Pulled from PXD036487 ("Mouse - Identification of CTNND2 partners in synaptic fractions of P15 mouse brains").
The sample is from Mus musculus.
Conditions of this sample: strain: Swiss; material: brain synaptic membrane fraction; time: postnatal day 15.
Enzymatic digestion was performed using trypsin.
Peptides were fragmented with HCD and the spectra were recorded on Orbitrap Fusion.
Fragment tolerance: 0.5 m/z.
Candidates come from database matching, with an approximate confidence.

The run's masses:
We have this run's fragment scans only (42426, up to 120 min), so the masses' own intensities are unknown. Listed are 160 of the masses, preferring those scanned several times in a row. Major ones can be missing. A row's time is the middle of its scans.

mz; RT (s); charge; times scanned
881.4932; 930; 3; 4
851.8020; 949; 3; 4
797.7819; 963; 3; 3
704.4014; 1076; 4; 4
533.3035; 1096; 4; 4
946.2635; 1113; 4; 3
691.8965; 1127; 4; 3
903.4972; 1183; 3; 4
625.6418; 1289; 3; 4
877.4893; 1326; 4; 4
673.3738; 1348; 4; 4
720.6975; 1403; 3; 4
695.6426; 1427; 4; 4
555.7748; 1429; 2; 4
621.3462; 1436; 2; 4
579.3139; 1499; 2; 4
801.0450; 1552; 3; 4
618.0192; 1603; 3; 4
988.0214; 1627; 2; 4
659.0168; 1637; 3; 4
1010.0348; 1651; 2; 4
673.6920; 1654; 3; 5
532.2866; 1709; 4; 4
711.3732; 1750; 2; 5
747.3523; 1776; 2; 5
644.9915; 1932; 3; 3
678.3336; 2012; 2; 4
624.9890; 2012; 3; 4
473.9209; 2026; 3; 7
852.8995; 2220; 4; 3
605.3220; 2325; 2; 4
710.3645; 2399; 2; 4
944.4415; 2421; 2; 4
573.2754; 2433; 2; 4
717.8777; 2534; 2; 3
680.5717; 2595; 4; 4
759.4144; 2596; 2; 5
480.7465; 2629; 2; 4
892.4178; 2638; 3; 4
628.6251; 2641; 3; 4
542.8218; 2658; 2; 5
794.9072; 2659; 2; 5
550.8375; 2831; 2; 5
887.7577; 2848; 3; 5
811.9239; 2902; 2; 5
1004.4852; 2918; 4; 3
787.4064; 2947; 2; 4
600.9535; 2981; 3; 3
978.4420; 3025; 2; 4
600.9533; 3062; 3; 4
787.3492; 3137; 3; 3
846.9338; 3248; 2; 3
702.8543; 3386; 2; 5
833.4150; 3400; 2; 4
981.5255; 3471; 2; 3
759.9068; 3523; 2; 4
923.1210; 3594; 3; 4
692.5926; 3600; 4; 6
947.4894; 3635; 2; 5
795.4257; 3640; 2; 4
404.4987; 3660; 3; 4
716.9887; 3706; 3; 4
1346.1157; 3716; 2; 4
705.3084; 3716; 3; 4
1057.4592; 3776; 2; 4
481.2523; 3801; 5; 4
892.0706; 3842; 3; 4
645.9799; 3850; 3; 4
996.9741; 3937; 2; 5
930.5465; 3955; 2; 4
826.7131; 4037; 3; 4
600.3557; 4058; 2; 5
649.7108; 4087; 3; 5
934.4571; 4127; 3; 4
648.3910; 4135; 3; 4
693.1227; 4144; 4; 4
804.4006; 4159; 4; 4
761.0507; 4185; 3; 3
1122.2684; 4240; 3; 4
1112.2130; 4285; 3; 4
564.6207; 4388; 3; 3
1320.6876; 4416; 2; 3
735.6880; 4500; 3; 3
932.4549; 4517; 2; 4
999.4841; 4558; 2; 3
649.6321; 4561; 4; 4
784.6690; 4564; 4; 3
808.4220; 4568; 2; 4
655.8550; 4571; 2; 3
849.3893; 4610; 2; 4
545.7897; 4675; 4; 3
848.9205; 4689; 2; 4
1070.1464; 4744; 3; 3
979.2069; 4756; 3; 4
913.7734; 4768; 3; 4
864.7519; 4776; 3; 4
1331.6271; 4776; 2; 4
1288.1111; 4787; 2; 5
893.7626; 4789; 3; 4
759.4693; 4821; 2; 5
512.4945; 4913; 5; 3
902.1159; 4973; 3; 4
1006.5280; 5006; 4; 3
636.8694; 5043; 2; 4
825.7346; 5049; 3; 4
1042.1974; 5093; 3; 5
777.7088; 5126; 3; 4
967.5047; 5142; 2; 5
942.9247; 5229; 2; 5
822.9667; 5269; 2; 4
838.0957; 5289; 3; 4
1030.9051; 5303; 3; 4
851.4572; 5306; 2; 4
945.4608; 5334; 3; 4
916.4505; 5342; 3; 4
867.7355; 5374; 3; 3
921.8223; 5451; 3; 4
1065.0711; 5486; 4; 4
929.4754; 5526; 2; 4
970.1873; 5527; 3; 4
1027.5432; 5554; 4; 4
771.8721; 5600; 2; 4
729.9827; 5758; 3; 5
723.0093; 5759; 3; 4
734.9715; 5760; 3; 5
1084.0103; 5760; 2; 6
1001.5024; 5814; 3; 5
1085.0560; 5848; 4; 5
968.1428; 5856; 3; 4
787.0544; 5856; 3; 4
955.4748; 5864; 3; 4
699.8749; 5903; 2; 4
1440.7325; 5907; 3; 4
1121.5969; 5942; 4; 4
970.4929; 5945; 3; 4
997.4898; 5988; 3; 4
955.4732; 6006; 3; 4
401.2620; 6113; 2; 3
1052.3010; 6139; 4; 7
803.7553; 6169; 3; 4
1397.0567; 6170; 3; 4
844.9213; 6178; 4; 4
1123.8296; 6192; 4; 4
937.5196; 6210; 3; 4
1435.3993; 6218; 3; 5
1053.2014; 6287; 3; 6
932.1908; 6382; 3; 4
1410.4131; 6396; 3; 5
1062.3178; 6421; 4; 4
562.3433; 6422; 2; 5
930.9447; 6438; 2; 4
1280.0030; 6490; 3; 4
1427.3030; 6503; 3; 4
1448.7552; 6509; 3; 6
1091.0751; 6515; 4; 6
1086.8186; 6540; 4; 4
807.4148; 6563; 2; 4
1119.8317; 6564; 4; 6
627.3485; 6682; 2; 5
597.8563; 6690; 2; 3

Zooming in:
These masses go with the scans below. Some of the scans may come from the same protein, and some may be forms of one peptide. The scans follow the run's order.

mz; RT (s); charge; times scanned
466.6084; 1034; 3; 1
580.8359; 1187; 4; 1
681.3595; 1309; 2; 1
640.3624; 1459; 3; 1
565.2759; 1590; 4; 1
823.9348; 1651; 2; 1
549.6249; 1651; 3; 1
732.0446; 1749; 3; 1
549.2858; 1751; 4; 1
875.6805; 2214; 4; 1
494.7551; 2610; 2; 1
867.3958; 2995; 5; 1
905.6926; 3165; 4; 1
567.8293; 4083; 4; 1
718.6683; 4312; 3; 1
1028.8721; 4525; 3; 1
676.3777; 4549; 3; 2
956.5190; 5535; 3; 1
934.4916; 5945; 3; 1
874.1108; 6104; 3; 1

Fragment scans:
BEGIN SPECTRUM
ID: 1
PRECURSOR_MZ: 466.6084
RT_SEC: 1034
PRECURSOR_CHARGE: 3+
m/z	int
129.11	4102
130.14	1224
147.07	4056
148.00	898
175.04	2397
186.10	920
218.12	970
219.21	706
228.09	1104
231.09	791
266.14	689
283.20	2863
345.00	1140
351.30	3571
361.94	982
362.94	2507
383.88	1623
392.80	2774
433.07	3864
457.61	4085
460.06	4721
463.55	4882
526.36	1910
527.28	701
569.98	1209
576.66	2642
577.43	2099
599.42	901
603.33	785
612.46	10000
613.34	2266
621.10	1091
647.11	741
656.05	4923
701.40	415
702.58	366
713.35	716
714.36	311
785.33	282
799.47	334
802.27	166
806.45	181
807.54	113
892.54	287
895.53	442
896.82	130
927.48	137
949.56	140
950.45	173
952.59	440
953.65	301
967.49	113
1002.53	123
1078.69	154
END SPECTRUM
Fragment annotation:
147.07 y1
599.42 y6
895.53 y9
952.59 y10
526.36 y11(2+)
351.30 y11(3+)
576.66 y12(2+)
612.46 y13(2+)
656.05 y14(2+)
175.04 b2
799.47 b9
967.49 b11
129.11 y1-H2O
603.33 y13-H2O(2+)
647.11 y14-H2O(2+)
228.09 b3-H2O
218.12 a3
953.65 y10+i
Hits: {"SSATVGPKAPAVGKK": "98%"}

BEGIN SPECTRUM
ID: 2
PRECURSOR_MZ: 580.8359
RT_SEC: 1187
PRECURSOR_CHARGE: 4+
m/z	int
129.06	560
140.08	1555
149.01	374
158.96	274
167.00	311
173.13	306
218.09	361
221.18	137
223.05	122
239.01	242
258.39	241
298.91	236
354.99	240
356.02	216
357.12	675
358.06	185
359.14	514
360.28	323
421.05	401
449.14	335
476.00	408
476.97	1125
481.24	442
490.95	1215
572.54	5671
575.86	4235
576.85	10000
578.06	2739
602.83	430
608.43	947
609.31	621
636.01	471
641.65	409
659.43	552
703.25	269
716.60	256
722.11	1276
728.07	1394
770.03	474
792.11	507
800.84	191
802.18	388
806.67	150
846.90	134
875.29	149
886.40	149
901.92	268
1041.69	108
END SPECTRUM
Fragment annotation: none made
Hits: no reliable match

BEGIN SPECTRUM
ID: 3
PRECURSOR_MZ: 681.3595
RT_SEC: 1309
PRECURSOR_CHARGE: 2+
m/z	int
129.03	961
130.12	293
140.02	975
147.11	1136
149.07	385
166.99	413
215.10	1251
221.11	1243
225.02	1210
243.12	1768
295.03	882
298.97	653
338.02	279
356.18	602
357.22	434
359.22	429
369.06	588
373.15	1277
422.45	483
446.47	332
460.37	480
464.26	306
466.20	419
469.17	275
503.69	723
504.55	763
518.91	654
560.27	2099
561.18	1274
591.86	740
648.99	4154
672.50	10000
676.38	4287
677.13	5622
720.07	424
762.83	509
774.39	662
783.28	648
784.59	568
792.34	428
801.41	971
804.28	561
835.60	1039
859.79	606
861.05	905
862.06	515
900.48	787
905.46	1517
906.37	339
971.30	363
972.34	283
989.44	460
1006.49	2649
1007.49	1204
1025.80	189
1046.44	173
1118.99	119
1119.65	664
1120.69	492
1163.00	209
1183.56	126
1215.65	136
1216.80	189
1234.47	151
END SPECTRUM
Fragment annotation:
147.11 y1
373.15 y3
460.37 y4
676.38 y6
804.28 y7
905.46 y8
1006.49 y9
503.69 y9(2+)
1119.65 y10
560.27 y10(2+)
243.12 b2
801.41 b7
129.03 y1-H2O
225.02 b2-H2O
215.10 a2
672.50 prec-H2O(2+)
906.37 y8+i
1007.49 y9+i
1120.69 y10+i
Hits: {"ELITTKDTSPEK": "99%"}

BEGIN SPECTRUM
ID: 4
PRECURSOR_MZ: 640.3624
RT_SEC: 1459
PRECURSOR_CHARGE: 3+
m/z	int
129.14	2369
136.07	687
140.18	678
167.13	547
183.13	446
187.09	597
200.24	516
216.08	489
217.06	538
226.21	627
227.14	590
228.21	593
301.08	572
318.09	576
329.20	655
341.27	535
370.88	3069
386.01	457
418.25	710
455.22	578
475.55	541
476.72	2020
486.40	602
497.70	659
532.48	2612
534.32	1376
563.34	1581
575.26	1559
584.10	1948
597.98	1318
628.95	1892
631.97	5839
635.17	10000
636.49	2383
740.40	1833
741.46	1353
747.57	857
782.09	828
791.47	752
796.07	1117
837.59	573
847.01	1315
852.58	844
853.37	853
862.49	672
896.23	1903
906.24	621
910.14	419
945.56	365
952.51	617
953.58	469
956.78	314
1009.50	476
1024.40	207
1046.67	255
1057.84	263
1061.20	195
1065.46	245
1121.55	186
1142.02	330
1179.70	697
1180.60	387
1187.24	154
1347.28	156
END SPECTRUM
Fragment annotation:
216.08 y3(2+)
740.40 y6
370.88 y6(2+)
952.51 y8
476.72 y8(2+)
1009.50 y9
635.17 y12(2+)
747.57 y14(2+)
796.07 y15(2+)
896.23 y17(2+)
597.98 y17(3+)
228.21 b2
329.20 b3
1179.70 b12
791.47 b8-H2O
1046.67 b11-H2O
200.24 a2
301.08 a3
953.58 y8+i
Hits: {"KVTPKPASTGPDPLVQQR": "99%"}

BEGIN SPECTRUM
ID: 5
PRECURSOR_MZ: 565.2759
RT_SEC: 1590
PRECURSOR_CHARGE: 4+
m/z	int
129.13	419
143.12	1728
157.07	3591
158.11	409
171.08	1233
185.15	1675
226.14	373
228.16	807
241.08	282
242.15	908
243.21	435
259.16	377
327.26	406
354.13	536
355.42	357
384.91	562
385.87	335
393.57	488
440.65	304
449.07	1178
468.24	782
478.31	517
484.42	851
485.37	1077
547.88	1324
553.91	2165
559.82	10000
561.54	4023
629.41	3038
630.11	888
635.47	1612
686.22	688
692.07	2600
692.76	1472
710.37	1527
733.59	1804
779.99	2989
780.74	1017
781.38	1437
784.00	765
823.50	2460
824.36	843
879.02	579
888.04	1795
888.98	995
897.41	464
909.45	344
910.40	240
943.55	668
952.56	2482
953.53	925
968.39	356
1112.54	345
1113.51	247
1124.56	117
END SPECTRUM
Fragment annotation:
779.99 y13(2+)
823.50 y14(2+)
888.04 y15(2+)
952.56 y16(2+)
635.47 y16(3+)
692.07 y18(3+)
185.15 b2
242.15 b3
355.42 b4
484.42 b5
129.13 y1-H2O
259.16 y2-NH3
879.02 y15-H2O(2+)
943.55 y16-H2O(2+)
629.41 y16-H2O(3+)
157.07 a2
327.26 a4
Hits: {"ALGLEESPEEEGKAREQEEK": "90%"}

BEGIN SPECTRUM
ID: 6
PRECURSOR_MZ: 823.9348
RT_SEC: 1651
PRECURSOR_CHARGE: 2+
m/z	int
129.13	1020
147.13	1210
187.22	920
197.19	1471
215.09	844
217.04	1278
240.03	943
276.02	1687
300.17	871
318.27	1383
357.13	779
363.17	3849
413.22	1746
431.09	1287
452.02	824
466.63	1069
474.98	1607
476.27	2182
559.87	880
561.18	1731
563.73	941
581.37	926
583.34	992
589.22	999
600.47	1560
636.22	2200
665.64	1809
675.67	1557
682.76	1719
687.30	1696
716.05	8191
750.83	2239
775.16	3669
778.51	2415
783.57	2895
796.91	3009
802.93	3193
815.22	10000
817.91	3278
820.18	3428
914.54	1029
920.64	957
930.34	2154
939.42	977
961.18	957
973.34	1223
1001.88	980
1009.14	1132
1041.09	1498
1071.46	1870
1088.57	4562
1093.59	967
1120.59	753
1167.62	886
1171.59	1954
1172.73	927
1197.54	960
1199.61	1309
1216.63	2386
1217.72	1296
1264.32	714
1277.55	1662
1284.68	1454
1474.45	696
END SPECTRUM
Fragment annotation:
147.13 y1
276.02 y2
363.17 y3
476.27 y4
589.22 y5
1088.57 y9
1216.63 y10
665.64 y11(2+)
716.05 y12(2+)
217.04 b2
431.09 b4
687.30 b6
930.34 b8
1171.59 b10
1284.68 b11
750.83 b13(2+)
129.13 y1-H2O
1199.61 y10-NH3
300.17 b3-H2O
413.22 b4-H2O
815.22 prec-H2O(2+)
1172.73 b10+i
1217.72 y10+i
Hits: {"SETLQQKDQILSEK": "99%"}

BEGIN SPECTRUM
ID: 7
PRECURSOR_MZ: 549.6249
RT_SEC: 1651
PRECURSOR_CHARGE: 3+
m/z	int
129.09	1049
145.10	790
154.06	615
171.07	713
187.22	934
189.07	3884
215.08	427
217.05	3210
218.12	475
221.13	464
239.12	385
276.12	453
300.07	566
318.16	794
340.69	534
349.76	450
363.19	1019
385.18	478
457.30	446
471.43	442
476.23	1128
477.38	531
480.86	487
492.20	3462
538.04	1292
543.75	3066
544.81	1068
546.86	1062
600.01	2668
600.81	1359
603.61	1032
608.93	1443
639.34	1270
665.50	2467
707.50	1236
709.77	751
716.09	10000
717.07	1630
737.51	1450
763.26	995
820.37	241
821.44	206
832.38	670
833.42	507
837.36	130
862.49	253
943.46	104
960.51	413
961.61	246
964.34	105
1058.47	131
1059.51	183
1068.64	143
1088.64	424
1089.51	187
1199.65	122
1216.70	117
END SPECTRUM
Same neutral mass as scan 6, at another charge and at about the same time. Shared peaks include that scan's b2, y2, y3, y4, y9, y10, y11(2+) and y12(2+).
Fragment annotation:
276.12 y2
363.19 y3
476.23 y4
832.38 y7
960.51 y8
480.86 y8(2+)
1088.64 y9
1216.70 y10
608.93 y10(2+)
665.50 y11(2+)
716.09 y12(2+)
217.05 b2
318.16 b3
1058.47 b9
129.09 y1-H2O
600.01 y10-H2O(2+)
300.07 b3-H2O
189.07 a2
543.75 prec-H2O(3+)
961.61 y8+i
1089.51 y9+i
Hits: {"SETLQQKDQILSEK": "99%"}

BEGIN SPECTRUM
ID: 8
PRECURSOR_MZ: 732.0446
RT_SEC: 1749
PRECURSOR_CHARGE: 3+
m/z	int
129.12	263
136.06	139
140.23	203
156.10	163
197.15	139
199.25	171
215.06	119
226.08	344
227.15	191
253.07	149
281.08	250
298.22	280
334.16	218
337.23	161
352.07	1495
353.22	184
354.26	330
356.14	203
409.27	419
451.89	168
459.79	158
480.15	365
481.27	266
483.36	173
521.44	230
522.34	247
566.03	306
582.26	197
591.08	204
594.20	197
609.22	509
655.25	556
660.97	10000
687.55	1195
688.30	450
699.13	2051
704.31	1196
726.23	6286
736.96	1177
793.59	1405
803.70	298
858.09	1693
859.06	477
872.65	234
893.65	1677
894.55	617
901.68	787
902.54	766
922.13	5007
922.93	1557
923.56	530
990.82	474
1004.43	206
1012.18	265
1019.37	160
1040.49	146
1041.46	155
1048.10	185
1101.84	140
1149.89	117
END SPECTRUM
Fragment annotation:
522.34 y10(2+)
566.03 y11(2+)
736.96 y14(2+)
793.59 y15(2+)
858.09 y16(2+)
893.65 y17(2+)
922.13 y18(2+)
660.97 y19(3+)
699.13 y20(3+)
215.06 b2
352.07 b3
409.27 b4
480.15 b5
609.22 b6
334.16 b3-H2O
704.31 b7-H2O
726.23 prec-H2O(3+)
353.22 b3+i
Hits: {"VDHGAEIITQSPSRSSVASPR": "99%"}

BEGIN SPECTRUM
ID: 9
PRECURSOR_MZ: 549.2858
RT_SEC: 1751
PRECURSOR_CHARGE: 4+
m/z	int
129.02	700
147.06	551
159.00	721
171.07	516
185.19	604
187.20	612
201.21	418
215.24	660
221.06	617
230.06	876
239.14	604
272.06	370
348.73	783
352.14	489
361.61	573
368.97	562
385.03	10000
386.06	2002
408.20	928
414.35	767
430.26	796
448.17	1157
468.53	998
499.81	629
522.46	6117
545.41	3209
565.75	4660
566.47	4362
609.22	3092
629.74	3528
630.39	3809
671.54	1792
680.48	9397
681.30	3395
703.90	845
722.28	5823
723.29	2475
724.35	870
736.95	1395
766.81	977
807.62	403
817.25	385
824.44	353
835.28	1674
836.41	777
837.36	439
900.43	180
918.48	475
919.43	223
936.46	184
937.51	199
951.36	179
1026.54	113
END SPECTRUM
Same neutral mass as scan 8, in a different charge state and at about the same time. The peaks in common include that scan's b2, b3, b6, y10(2+), y11(2+) and y14(2+).
Fragment annotation:
272.06 y2
522.46 y10(2+)
348.73 y10(3+)
565.75 y11(2+)
629.74 y12(2+)
680.48 y13(2+)
736.95 y14(2+)
215.24 b2
352.14 b3
609.22 b6
722.28 b7
361.61 b7(2+)
835.28 b8
936.46 b9
468.53 b9(2+)
671.54 y13-H2O(2+)
824.44 b16-H2O(2+)
187.20 a2
723.29 b7+i
836.41 b8+i
Hits: {"VDHGAEIITQSPSRSSVASPR": "99%"}

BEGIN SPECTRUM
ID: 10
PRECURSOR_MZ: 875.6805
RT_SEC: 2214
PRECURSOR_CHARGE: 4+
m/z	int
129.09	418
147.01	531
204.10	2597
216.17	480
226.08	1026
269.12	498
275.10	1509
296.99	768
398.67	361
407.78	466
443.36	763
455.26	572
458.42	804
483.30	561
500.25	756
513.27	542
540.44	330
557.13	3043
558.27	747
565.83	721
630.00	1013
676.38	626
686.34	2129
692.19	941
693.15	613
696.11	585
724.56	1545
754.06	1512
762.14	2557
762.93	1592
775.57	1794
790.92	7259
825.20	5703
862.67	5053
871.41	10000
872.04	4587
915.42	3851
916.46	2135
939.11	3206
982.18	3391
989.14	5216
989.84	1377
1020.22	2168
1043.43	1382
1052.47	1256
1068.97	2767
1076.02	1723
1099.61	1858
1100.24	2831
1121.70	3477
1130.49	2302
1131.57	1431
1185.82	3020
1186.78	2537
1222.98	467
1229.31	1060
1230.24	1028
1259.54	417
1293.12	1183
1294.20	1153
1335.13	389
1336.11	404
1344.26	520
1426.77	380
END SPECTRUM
Fragment annotation:
147.01 y1
204.10 y2
275.10 y3
443.36 y5
500.25 y6
557.13 y7
686.34 y8
915.42 y10
458.42 y10(2+)
1043.43 y11
1130.49 y12
565.83 y12(2+)
630.00 y13(2+)
1426.77 y15
226.08 b3
296.99 b4
989.14 b18(2+)
692.19 b19(3+)
724.56 b20(3+)
1121.70 b21(2+)
1185.82 b22(2+)
790.92 b22(3+)
1229.31 b23(2+)
1293.12 b24(2+)
862.67 b24(3+)
939.11 b26(3+)
982.18 b27(3+)
1076.02 b31(3+)
1099.61 b32(3+)
269.12 a4
455.26 a5
1052.47 b30(3+) or y21-NH3(2+)
871.41 prec-H2O(4+)
558.27 y7+i
916.46 y10+i
1131.57 y12+i
Hits: {"AGPAWMVTRSEGHEEKPLPPAQSQTQEGGPAAGK": "99%"}

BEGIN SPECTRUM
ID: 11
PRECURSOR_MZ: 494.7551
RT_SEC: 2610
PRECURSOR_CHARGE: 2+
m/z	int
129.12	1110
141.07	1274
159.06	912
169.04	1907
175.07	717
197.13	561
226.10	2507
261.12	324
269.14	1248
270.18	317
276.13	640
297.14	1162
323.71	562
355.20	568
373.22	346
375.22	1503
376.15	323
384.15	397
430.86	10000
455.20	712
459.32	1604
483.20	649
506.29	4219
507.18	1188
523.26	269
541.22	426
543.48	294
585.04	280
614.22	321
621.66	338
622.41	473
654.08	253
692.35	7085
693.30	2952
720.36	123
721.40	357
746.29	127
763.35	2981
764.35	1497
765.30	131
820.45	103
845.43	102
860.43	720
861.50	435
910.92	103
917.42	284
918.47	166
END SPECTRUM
Fragment annotation:
175.07 y1
276.13 y2
375.22 y3
506.29 y4
692.35 y5
763.35 y6
860.43 y7
430.86 y7(2+)
917.42 y8
459.32 y8(2+)
129.12 b2
226.10 b3
297.14 b4
483.20 b5
614.22 b6
373.22 y6-H2O(2+)
269.14 a4
455.20 a5
159.06 W immonium
376.15 y3+i
507.18 y4+i
693.30 y5+i
764.35 y6+i
861.50 y7+i
918.47 y8+i
Hits: {"AGPAWMVTR": "99%"}

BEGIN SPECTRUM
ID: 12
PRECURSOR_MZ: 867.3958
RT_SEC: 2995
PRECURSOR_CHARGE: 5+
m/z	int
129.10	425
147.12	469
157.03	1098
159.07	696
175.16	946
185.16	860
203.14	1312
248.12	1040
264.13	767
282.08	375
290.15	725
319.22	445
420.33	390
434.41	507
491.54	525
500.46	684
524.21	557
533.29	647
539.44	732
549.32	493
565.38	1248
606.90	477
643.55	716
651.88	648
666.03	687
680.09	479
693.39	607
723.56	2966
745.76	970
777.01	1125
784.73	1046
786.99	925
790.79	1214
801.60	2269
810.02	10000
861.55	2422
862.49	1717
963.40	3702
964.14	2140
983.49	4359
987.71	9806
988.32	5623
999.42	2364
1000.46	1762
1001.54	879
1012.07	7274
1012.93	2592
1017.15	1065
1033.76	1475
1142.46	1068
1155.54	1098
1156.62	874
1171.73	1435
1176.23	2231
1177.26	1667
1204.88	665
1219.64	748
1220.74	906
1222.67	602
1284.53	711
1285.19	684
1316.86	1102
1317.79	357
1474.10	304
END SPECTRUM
Fragment annotation:
147.12 y1
248.12 y2
420.33 y4
693.39 y6
533.29 y9(2+)
606.90 y10(2+)
777.01 y13(2+)
1176.23 y20(2+)
784.73 y20(3+)
1474.10 y25(2+)
1017.15 y26(3+)
1222.67 y33(3+)
203.14 b2
290.15 b3
643.55 b14(2+)
129.10 y1-H2O
185.16 b2-H2O
988.32 b11-H2O
175.16 a2
159.07 W immonium
Hits: {"MASPPPSGPPSAAHTPFHQSPVEEKSEPQDFQEDSWGDTK": "90%"}

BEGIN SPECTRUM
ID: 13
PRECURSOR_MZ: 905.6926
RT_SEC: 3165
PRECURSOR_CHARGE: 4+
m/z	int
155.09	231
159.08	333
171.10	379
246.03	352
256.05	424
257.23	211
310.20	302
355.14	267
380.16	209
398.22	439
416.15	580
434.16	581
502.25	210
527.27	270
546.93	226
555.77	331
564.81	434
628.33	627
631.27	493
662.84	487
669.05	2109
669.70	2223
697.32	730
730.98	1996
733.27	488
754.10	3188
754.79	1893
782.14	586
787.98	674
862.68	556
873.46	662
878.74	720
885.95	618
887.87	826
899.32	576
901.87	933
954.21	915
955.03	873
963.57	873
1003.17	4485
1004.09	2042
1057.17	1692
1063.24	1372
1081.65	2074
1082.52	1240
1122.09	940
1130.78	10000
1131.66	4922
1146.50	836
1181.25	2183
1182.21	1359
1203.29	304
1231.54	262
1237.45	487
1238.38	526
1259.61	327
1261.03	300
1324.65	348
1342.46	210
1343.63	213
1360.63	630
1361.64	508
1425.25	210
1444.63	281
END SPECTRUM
Fragment annotation:
310.20 y5(2+)
954.21 y18(2+)
1003.17 y19(2+)
669.05 y19(3+)
1130.78 y22(2+)
754.10 y22(3+)
1181.25 y23(2+)
963.57 y29(3+)
1063.24 y32(3+)
246.03 b3
434.16 b5
733.27 b8
1146.50 b13
1259.61 b14
1360.63 b15
416.15 b5-H2O
1361.64 b15+i
Hits: {"SGTSTPTTPGSTAITPGTPPSYSSRTPGTPGTPSYPR": "90%"}

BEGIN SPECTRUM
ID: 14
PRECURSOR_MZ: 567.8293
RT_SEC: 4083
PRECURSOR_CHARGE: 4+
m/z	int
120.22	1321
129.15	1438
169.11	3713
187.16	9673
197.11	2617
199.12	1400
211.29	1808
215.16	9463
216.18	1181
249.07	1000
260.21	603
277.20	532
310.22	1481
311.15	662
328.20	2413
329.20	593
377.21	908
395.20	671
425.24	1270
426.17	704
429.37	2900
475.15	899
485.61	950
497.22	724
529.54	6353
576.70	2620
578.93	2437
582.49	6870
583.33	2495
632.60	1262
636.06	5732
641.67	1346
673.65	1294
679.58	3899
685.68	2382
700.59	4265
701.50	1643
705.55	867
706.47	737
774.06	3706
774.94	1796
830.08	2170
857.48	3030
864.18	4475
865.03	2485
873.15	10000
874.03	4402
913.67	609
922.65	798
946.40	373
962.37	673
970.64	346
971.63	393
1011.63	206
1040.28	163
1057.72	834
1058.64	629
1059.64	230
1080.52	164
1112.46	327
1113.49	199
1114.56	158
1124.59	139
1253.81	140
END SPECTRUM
Fragment annotation:
260.21 y2
475.15 y4
857.48 y7
429.37 y7(2+)
970.64 y8
1057.72 y9
529.54 y9(2+)
578.93 y10(2+)
636.06 y11(2+)
700.59 y12(2+)
774.06 y13(2+)
873.15 y15(2+)
582.49 y15(3+)
922.65 y16(2+)
685.68 y18(3+)
215.16 b2
328.20 b3
425.24 b4
1112.46 b10
129.15 y1-H2O
864.18 y15-H2O(2+)
913.67 y16-H2O(2+)
197.11 b2-H2O
310.22 b3-H2O
187.16 a2
120.22 F immonium
1058.64 y9+i
1113.49 b10+i
Hits: {"TLLPVPTFENVSIPERSKLK": "99%"}

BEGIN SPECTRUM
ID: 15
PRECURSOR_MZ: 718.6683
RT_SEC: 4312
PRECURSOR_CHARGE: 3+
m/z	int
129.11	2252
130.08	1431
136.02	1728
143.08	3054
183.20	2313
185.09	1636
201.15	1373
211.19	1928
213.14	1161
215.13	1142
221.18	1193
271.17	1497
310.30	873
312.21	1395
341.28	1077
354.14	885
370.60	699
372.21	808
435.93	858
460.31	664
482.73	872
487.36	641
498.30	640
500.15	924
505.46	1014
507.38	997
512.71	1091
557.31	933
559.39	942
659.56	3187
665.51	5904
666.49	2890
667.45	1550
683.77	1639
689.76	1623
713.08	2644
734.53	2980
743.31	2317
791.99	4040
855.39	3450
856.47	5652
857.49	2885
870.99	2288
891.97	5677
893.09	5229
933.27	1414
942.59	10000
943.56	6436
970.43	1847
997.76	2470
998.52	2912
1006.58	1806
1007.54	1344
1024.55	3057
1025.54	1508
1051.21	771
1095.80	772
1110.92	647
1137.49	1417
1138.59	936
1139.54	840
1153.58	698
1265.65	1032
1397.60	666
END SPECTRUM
Fragment annotation:
505.46 y4
1024.55 y8
512.71 y8(2+)
1137.49 y9
1265.65 y10
734.53 y12(2+)
791.99 y13(2+)
856.47 y14(2+)
891.97 y15(2+)
942.59 y16(2+)
1006.58 y17(2+)
143.08 b2
271.17 b3
372.21 b4
129.11 y1-H2O
487.36 y4-H2O
460.31 y11-H2O(3+)
354.14 b4-H2O
1025.54 y8+i
1138.59 y9+i
Hits: {"AAQTAEDAMQIMEQMTKEK": "99%"}

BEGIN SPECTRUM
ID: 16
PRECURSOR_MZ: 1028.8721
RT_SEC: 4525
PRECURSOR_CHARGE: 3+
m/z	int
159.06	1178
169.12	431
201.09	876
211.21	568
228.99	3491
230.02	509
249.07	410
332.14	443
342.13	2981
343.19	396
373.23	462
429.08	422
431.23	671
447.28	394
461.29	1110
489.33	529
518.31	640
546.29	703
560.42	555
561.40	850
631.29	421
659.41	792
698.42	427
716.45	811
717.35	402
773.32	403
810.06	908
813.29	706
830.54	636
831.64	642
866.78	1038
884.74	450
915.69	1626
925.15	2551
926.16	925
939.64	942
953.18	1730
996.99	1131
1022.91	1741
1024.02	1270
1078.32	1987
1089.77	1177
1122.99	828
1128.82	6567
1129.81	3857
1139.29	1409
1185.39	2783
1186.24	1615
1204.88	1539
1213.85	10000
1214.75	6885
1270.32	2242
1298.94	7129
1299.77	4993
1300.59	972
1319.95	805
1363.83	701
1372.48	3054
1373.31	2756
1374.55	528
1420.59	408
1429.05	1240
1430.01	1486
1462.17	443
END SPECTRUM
Fragment annotation:
373.23 y3
561.40 y5
996.99 y18(2+)
1078.32 y19(2+)
1128.82 y20(2+)
1185.39 y21(2+)
1213.85 y22(2+)
1270.32 y23(2+)
1298.94 y24(2+)
1372.48 y25(2+)
1429.05 y26(2+)
953.18 y26(3+)
228.99 b2
342.13 b3
489.33 b4
546.29 b5
659.41 b6
716.45 b7
830.54 y15-H2O(2+)
211.21 b2-H2O
698.42 b7-H2O
201.09 a2
461.29 a4
518.31 a5
631.29 a6
1204.88 y22-H2O(2+) or b22(2+)
1022.91 prec-H2O(3+)
717.35 b7+i
Hits: {"VELFGLGITYDQASTKELITTKDTSPEK": "90%"}

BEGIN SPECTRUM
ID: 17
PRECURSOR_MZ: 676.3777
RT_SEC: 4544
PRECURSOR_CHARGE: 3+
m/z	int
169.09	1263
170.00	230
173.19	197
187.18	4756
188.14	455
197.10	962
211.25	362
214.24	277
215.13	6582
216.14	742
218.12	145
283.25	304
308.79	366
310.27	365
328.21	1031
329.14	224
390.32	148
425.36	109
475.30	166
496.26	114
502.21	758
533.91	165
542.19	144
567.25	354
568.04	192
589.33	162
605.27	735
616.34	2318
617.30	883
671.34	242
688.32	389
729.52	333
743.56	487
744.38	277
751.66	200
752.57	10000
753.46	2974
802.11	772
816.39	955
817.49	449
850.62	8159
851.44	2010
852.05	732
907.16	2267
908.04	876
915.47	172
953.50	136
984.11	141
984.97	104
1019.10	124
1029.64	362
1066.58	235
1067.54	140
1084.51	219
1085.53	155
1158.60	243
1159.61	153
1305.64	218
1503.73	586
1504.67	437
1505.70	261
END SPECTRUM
Relative to scan 14, the neutral mass is about 241.18 Da lighter. Recurring here: that scan's b2 and b3. Moved by the same mass, divided by the ion's charge: scan 14's y7 to 616.34 (y5 here), y7(2+) to 308.79 (y5(2+) here), y8 to 729.52 (y6 here), y9 to 816.39 (y7 here), y15(2+) to 752.57 (y13(2+) here).
Fragment annotation:
616.34 y5
308.79 y5(2+)
729.52 y6
816.39 y7
915.47 y8
1029.64 y9
1158.60 y10
1305.64 y11
1503.73 y13
752.57 y13(2+)
802.11 y14(2+)
850.62 y15(2+)
567.25 y15(3+)
907.16 y16(2+)
215.13 b2
328.21 b3
743.56 y13-H2O(2+)
197.10 b2-H2O
310.27 b3-H2O
187.18 a2
617.30 y5+i
817.49 y7+i
1159.61 y10+i
1504.67 y13+i
Hits: {"TLLPVPTFENVSIPERSK": "99%"}

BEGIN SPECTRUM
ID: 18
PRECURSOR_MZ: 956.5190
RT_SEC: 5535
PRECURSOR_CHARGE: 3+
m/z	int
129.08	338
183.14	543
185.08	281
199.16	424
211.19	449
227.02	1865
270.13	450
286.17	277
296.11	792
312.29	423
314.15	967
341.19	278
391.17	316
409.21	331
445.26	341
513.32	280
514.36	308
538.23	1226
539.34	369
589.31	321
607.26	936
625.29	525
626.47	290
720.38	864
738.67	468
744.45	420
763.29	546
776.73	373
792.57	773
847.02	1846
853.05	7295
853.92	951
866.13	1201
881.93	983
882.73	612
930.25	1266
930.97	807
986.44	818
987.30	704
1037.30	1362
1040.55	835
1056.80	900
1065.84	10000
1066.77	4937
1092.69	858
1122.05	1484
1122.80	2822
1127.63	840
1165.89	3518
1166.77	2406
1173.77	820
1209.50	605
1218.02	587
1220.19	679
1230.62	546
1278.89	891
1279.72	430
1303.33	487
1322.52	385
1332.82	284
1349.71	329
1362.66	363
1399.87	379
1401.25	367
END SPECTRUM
Fragment annotation:
513.32 y5
514.36 y9(2+)
866.13 y16(2+)
930.25 y17(2+)
986.44 y18(2+)
1037.30 y19(2+)
1065.84 y20(2+)
1122.05 y21(2+)
1165.89 y22(2+)
1278.89 y24(2+)
853.05 y24(3+)
1322.52 y25(2+)
881.93 y25(3+)
312.29 b3
409.21 b4
538.23 b5
625.29 b6
129.08 y1-H2O
341.19 y3-H2O
1056.80 y20-H2O(2+)
847.02 y24-H2O(3+)
391.17 b4-H2O
607.26 b6-H2O
720.38 b7-H2O
1040.55 b20-H2O(2+)
539.34 b5+i
Hits: {"[Gln->pyro-Glu]-QLSPESLGTLQFGELSLGKEEKGPLVK": "99%"}

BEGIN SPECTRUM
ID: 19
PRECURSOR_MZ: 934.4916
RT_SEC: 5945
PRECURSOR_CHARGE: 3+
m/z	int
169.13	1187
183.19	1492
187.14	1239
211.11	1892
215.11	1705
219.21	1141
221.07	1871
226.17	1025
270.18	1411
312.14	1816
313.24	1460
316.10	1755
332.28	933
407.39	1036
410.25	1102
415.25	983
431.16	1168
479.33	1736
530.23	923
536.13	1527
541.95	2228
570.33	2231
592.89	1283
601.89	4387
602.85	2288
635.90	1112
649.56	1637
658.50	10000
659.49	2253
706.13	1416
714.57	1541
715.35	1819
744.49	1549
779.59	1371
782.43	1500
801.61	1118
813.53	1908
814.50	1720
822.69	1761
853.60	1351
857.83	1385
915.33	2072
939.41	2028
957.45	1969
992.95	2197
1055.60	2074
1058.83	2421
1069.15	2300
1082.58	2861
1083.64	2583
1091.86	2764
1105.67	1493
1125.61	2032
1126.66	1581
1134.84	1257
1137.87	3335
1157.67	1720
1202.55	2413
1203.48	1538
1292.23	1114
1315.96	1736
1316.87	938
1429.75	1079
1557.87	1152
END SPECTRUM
Fragment annotation:
219.21 y2
1157.67 y11
270.18 b2
570.33 b5
744.49 b7
1202.55 b12
601.89 b12(2+)
658.50 b13(2+)
715.35 b14(2+)
1557.87 b15
779.59 b15(2+)
1134.84 b22(2+)
1292.23 b25(2+)
316.10 y3-H2O
957.45 b10-H2O
649.56 b13-H2O(2+)
706.13 b14-H2O(2+)
1069.15 b21-H2O(2+)
1125.61 b22-H2O(2+)
1203.48 b12+i
Hits: {"RLSNVSSSGSINLLESPQLATLAEDVT": "90%"}

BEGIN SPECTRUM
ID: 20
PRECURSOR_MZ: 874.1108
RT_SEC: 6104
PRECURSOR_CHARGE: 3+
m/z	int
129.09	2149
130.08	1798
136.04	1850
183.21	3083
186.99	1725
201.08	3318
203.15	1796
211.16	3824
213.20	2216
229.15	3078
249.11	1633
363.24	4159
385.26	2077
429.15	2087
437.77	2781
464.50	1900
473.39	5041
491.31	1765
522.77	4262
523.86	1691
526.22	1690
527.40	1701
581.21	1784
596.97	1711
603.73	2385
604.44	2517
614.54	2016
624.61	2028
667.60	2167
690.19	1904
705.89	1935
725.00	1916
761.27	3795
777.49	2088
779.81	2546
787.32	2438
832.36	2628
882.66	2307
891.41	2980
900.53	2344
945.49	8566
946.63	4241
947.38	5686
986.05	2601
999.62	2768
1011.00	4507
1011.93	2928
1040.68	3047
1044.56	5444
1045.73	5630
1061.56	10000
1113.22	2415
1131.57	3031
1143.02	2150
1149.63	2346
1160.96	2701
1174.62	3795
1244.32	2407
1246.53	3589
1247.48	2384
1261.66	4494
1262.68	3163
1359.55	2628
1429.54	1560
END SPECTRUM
Fragment annotation:
363.24 y3
491.31 y4
604.44 y5
832.36 y7
947.38 y8
1061.56 y9
1174.62 y10
1261.66 y11
761.27 b6
437.77 b7(2+)
945.49 b8
473.39 b8(2+)
1044.56 b9
522.77 b9(2+)
1131.57 b10
1246.53 b11
1359.55 b12
129.09 y1-H2O
1244.32 y22-H2O(2+)
203.15 a2
946.63 b8+i
1247.48 b11+i
1262.68 y11+i
Hits: {"DDRVFQLAVSDLSLNDDILQSEK": "99%"}

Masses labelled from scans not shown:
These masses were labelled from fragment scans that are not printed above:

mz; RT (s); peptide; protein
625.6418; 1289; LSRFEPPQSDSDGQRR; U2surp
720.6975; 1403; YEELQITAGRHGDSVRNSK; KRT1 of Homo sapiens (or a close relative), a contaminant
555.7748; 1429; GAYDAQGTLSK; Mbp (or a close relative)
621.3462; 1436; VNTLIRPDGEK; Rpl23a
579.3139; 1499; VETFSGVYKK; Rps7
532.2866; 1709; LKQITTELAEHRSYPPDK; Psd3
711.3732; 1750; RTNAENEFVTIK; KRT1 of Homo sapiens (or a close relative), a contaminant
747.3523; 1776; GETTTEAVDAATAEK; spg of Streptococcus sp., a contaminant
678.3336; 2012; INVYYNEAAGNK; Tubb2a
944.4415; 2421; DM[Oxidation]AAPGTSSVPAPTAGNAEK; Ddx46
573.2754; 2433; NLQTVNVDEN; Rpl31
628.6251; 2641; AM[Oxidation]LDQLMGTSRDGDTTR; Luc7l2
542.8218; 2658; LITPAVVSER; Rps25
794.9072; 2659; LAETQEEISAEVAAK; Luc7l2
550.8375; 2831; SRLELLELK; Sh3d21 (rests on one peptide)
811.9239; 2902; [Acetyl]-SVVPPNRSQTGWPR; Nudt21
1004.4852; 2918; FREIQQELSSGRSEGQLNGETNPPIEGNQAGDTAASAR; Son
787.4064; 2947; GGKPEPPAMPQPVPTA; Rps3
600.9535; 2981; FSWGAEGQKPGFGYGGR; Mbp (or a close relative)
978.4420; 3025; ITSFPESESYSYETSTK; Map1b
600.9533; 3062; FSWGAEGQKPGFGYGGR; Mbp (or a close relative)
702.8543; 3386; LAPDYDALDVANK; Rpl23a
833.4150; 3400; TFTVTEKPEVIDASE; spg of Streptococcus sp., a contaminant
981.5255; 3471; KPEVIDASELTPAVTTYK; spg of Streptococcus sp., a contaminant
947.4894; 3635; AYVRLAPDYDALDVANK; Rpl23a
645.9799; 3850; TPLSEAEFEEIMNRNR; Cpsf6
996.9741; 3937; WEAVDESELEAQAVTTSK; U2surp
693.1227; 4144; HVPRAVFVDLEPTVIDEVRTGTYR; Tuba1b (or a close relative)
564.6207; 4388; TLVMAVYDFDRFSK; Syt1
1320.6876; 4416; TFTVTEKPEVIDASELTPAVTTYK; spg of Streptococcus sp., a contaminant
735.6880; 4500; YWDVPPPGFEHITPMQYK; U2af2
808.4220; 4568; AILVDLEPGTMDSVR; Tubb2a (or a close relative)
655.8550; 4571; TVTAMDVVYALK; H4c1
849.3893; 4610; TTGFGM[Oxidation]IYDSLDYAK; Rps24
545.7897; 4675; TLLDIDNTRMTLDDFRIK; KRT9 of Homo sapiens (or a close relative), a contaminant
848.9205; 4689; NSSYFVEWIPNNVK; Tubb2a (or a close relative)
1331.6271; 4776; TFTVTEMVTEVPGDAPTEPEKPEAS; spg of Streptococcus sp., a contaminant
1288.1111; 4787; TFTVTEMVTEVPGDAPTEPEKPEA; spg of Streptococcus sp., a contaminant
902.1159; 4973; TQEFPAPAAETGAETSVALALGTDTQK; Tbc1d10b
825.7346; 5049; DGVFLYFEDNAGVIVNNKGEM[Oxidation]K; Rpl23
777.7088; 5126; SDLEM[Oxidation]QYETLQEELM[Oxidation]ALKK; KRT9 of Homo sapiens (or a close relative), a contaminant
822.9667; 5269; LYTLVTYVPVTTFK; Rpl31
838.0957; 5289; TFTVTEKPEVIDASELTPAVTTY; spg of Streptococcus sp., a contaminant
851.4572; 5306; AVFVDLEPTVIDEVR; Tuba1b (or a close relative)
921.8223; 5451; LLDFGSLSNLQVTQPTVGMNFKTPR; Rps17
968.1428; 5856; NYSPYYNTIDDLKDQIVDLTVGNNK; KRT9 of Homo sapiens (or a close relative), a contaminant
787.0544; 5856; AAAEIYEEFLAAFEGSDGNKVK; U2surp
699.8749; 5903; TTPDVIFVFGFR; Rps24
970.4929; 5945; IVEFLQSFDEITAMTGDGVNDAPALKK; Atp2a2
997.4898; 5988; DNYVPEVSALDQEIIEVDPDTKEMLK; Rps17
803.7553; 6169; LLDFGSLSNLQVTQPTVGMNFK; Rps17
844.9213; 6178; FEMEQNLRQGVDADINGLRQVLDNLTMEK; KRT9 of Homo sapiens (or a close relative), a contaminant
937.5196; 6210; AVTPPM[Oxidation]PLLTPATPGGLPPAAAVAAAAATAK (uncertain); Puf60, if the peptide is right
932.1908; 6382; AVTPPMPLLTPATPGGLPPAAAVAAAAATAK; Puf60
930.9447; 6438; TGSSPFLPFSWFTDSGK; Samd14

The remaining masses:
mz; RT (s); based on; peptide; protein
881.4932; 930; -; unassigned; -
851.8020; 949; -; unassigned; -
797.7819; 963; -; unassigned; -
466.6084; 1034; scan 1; SSATVGPKAPAVGKK; H2ax
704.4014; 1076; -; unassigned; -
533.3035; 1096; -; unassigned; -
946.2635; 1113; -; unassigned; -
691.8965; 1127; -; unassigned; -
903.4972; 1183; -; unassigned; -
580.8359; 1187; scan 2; unassigned; -
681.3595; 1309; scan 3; ELITTKDTSPEK; Map2
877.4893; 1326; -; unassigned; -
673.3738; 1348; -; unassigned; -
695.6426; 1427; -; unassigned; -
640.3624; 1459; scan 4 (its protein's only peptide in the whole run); KVTPKPASTGPDPLVQQR; Cdk5r2 (rests on one peptide)
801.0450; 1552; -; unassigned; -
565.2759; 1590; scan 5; ALGLEESPEEEGKAREQEEK; Map1a
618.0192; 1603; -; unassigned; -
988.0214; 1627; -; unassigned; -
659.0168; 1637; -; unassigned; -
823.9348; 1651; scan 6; SETLQQKDQILSEK; Map1a
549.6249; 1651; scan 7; SETLQQKDQILSEK; Map1a
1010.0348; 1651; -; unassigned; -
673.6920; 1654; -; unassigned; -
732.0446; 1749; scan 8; VDHGAEIITQSPSRSSVASPR; Map2
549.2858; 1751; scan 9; VDHGAEIITQSPSRSSVASPR; Map2
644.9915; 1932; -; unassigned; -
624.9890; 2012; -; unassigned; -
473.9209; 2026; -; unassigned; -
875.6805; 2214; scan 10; AGPAWMVTRSEGHEEKPLPPAQSQTQEGGPAAGK; Map6
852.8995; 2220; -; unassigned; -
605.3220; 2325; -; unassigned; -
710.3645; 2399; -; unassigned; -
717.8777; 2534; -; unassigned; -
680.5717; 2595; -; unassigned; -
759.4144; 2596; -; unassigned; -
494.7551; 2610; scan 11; AGPAWMVTR; Map6
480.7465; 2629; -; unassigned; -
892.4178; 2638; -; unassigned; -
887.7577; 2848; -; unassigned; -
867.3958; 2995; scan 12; MASPPPSGPPSAAHTPFHQSPVEEKSEPQDFQEDSWGDTK; Map1a
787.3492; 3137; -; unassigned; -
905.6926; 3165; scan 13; SGTSTPTTPGSTAITPGTPPSYSSRTPGTPGTPSYPR; Map2
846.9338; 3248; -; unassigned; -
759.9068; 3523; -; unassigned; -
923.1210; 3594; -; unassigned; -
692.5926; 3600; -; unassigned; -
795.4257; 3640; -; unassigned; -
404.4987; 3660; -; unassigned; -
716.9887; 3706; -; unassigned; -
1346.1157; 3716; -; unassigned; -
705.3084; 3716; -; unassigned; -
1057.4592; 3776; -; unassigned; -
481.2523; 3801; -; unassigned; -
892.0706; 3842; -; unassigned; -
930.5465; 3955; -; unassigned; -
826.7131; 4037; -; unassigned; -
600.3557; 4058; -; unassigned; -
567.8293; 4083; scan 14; TLLPVPTFENVSIPERSKLK; Mrpl16
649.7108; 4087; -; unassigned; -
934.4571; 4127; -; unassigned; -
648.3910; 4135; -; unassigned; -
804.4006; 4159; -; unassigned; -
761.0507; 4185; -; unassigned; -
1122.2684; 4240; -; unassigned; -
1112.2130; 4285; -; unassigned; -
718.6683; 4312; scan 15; AAQTAEDAMQIMEQMTKEK; Clip1
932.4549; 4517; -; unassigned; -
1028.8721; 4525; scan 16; VELFGLGITYDQASTKELITTKDTSPEK; Map2
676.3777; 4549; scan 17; TLLPVPTFENVSIPERSK; Mrpl16
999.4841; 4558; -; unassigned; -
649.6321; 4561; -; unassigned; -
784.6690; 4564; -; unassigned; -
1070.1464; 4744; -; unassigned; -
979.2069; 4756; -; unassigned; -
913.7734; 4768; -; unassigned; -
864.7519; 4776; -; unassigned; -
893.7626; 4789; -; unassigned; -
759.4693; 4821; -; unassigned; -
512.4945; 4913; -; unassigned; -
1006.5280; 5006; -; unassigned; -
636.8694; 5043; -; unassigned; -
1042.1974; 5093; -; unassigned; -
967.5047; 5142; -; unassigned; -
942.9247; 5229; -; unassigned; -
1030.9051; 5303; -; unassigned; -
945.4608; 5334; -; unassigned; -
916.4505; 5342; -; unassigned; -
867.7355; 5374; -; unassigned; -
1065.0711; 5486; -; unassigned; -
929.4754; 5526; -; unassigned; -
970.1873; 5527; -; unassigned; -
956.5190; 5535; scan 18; [Gln->pyro-Glu]-QLSPESLGTLQFGELSLGKEEKGPLVK; Map1a
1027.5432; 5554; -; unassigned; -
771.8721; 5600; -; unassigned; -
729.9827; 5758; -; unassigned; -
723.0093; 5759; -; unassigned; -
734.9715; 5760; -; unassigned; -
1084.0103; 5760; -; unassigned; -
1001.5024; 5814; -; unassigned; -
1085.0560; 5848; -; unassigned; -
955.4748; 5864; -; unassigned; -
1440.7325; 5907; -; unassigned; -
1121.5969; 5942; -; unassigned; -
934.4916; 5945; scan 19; RLSNVSSSGSINLLESPQLATLAEDVT; Map2
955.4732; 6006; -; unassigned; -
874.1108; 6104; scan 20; DDRVFQLAVSDLSLNDDILQSEK; Grid1
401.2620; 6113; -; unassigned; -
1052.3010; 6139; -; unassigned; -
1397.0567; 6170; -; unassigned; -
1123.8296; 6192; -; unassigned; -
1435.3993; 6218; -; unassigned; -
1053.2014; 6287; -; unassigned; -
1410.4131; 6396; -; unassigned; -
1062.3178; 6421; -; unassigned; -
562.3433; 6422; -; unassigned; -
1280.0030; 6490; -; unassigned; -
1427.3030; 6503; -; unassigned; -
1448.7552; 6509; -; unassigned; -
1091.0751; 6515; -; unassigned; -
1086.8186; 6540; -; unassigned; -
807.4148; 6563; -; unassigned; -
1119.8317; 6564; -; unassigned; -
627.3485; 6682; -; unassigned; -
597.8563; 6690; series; probably an ethoxylated polymer, in a series with steps of C2H4O; -

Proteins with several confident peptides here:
- Scans 3, 8, 9, 13, 16 and 19: 5 peptides of Microtubule-associated protein 2 (Map2, P20357). These scans cover residues 989-1016, 1592-1628 and 1773-1820 of its 1828 residues.
- Scans 5, 6, 7, 12 and 18: 4 peptides of Microtubule-associated protein 1A (Map1a, Q9QYR6). These scans cover residues 989-1028, 1203-1229, 1349-1362 and 1600-1619 of its 2776 residues.
- Scans 10 and 11: 2 peptides of Microtubule-associated protein 6 (Map6, Q7TSJ2). These scans cover residues 239-247 and 285-318 of its 906 residues.
- Scans 14 and 17: 2 peptides of Large ribosomal subunit protein uL16m (Mrpl16, Q99N93). These scans cover residues 32-51 of its 251 residues.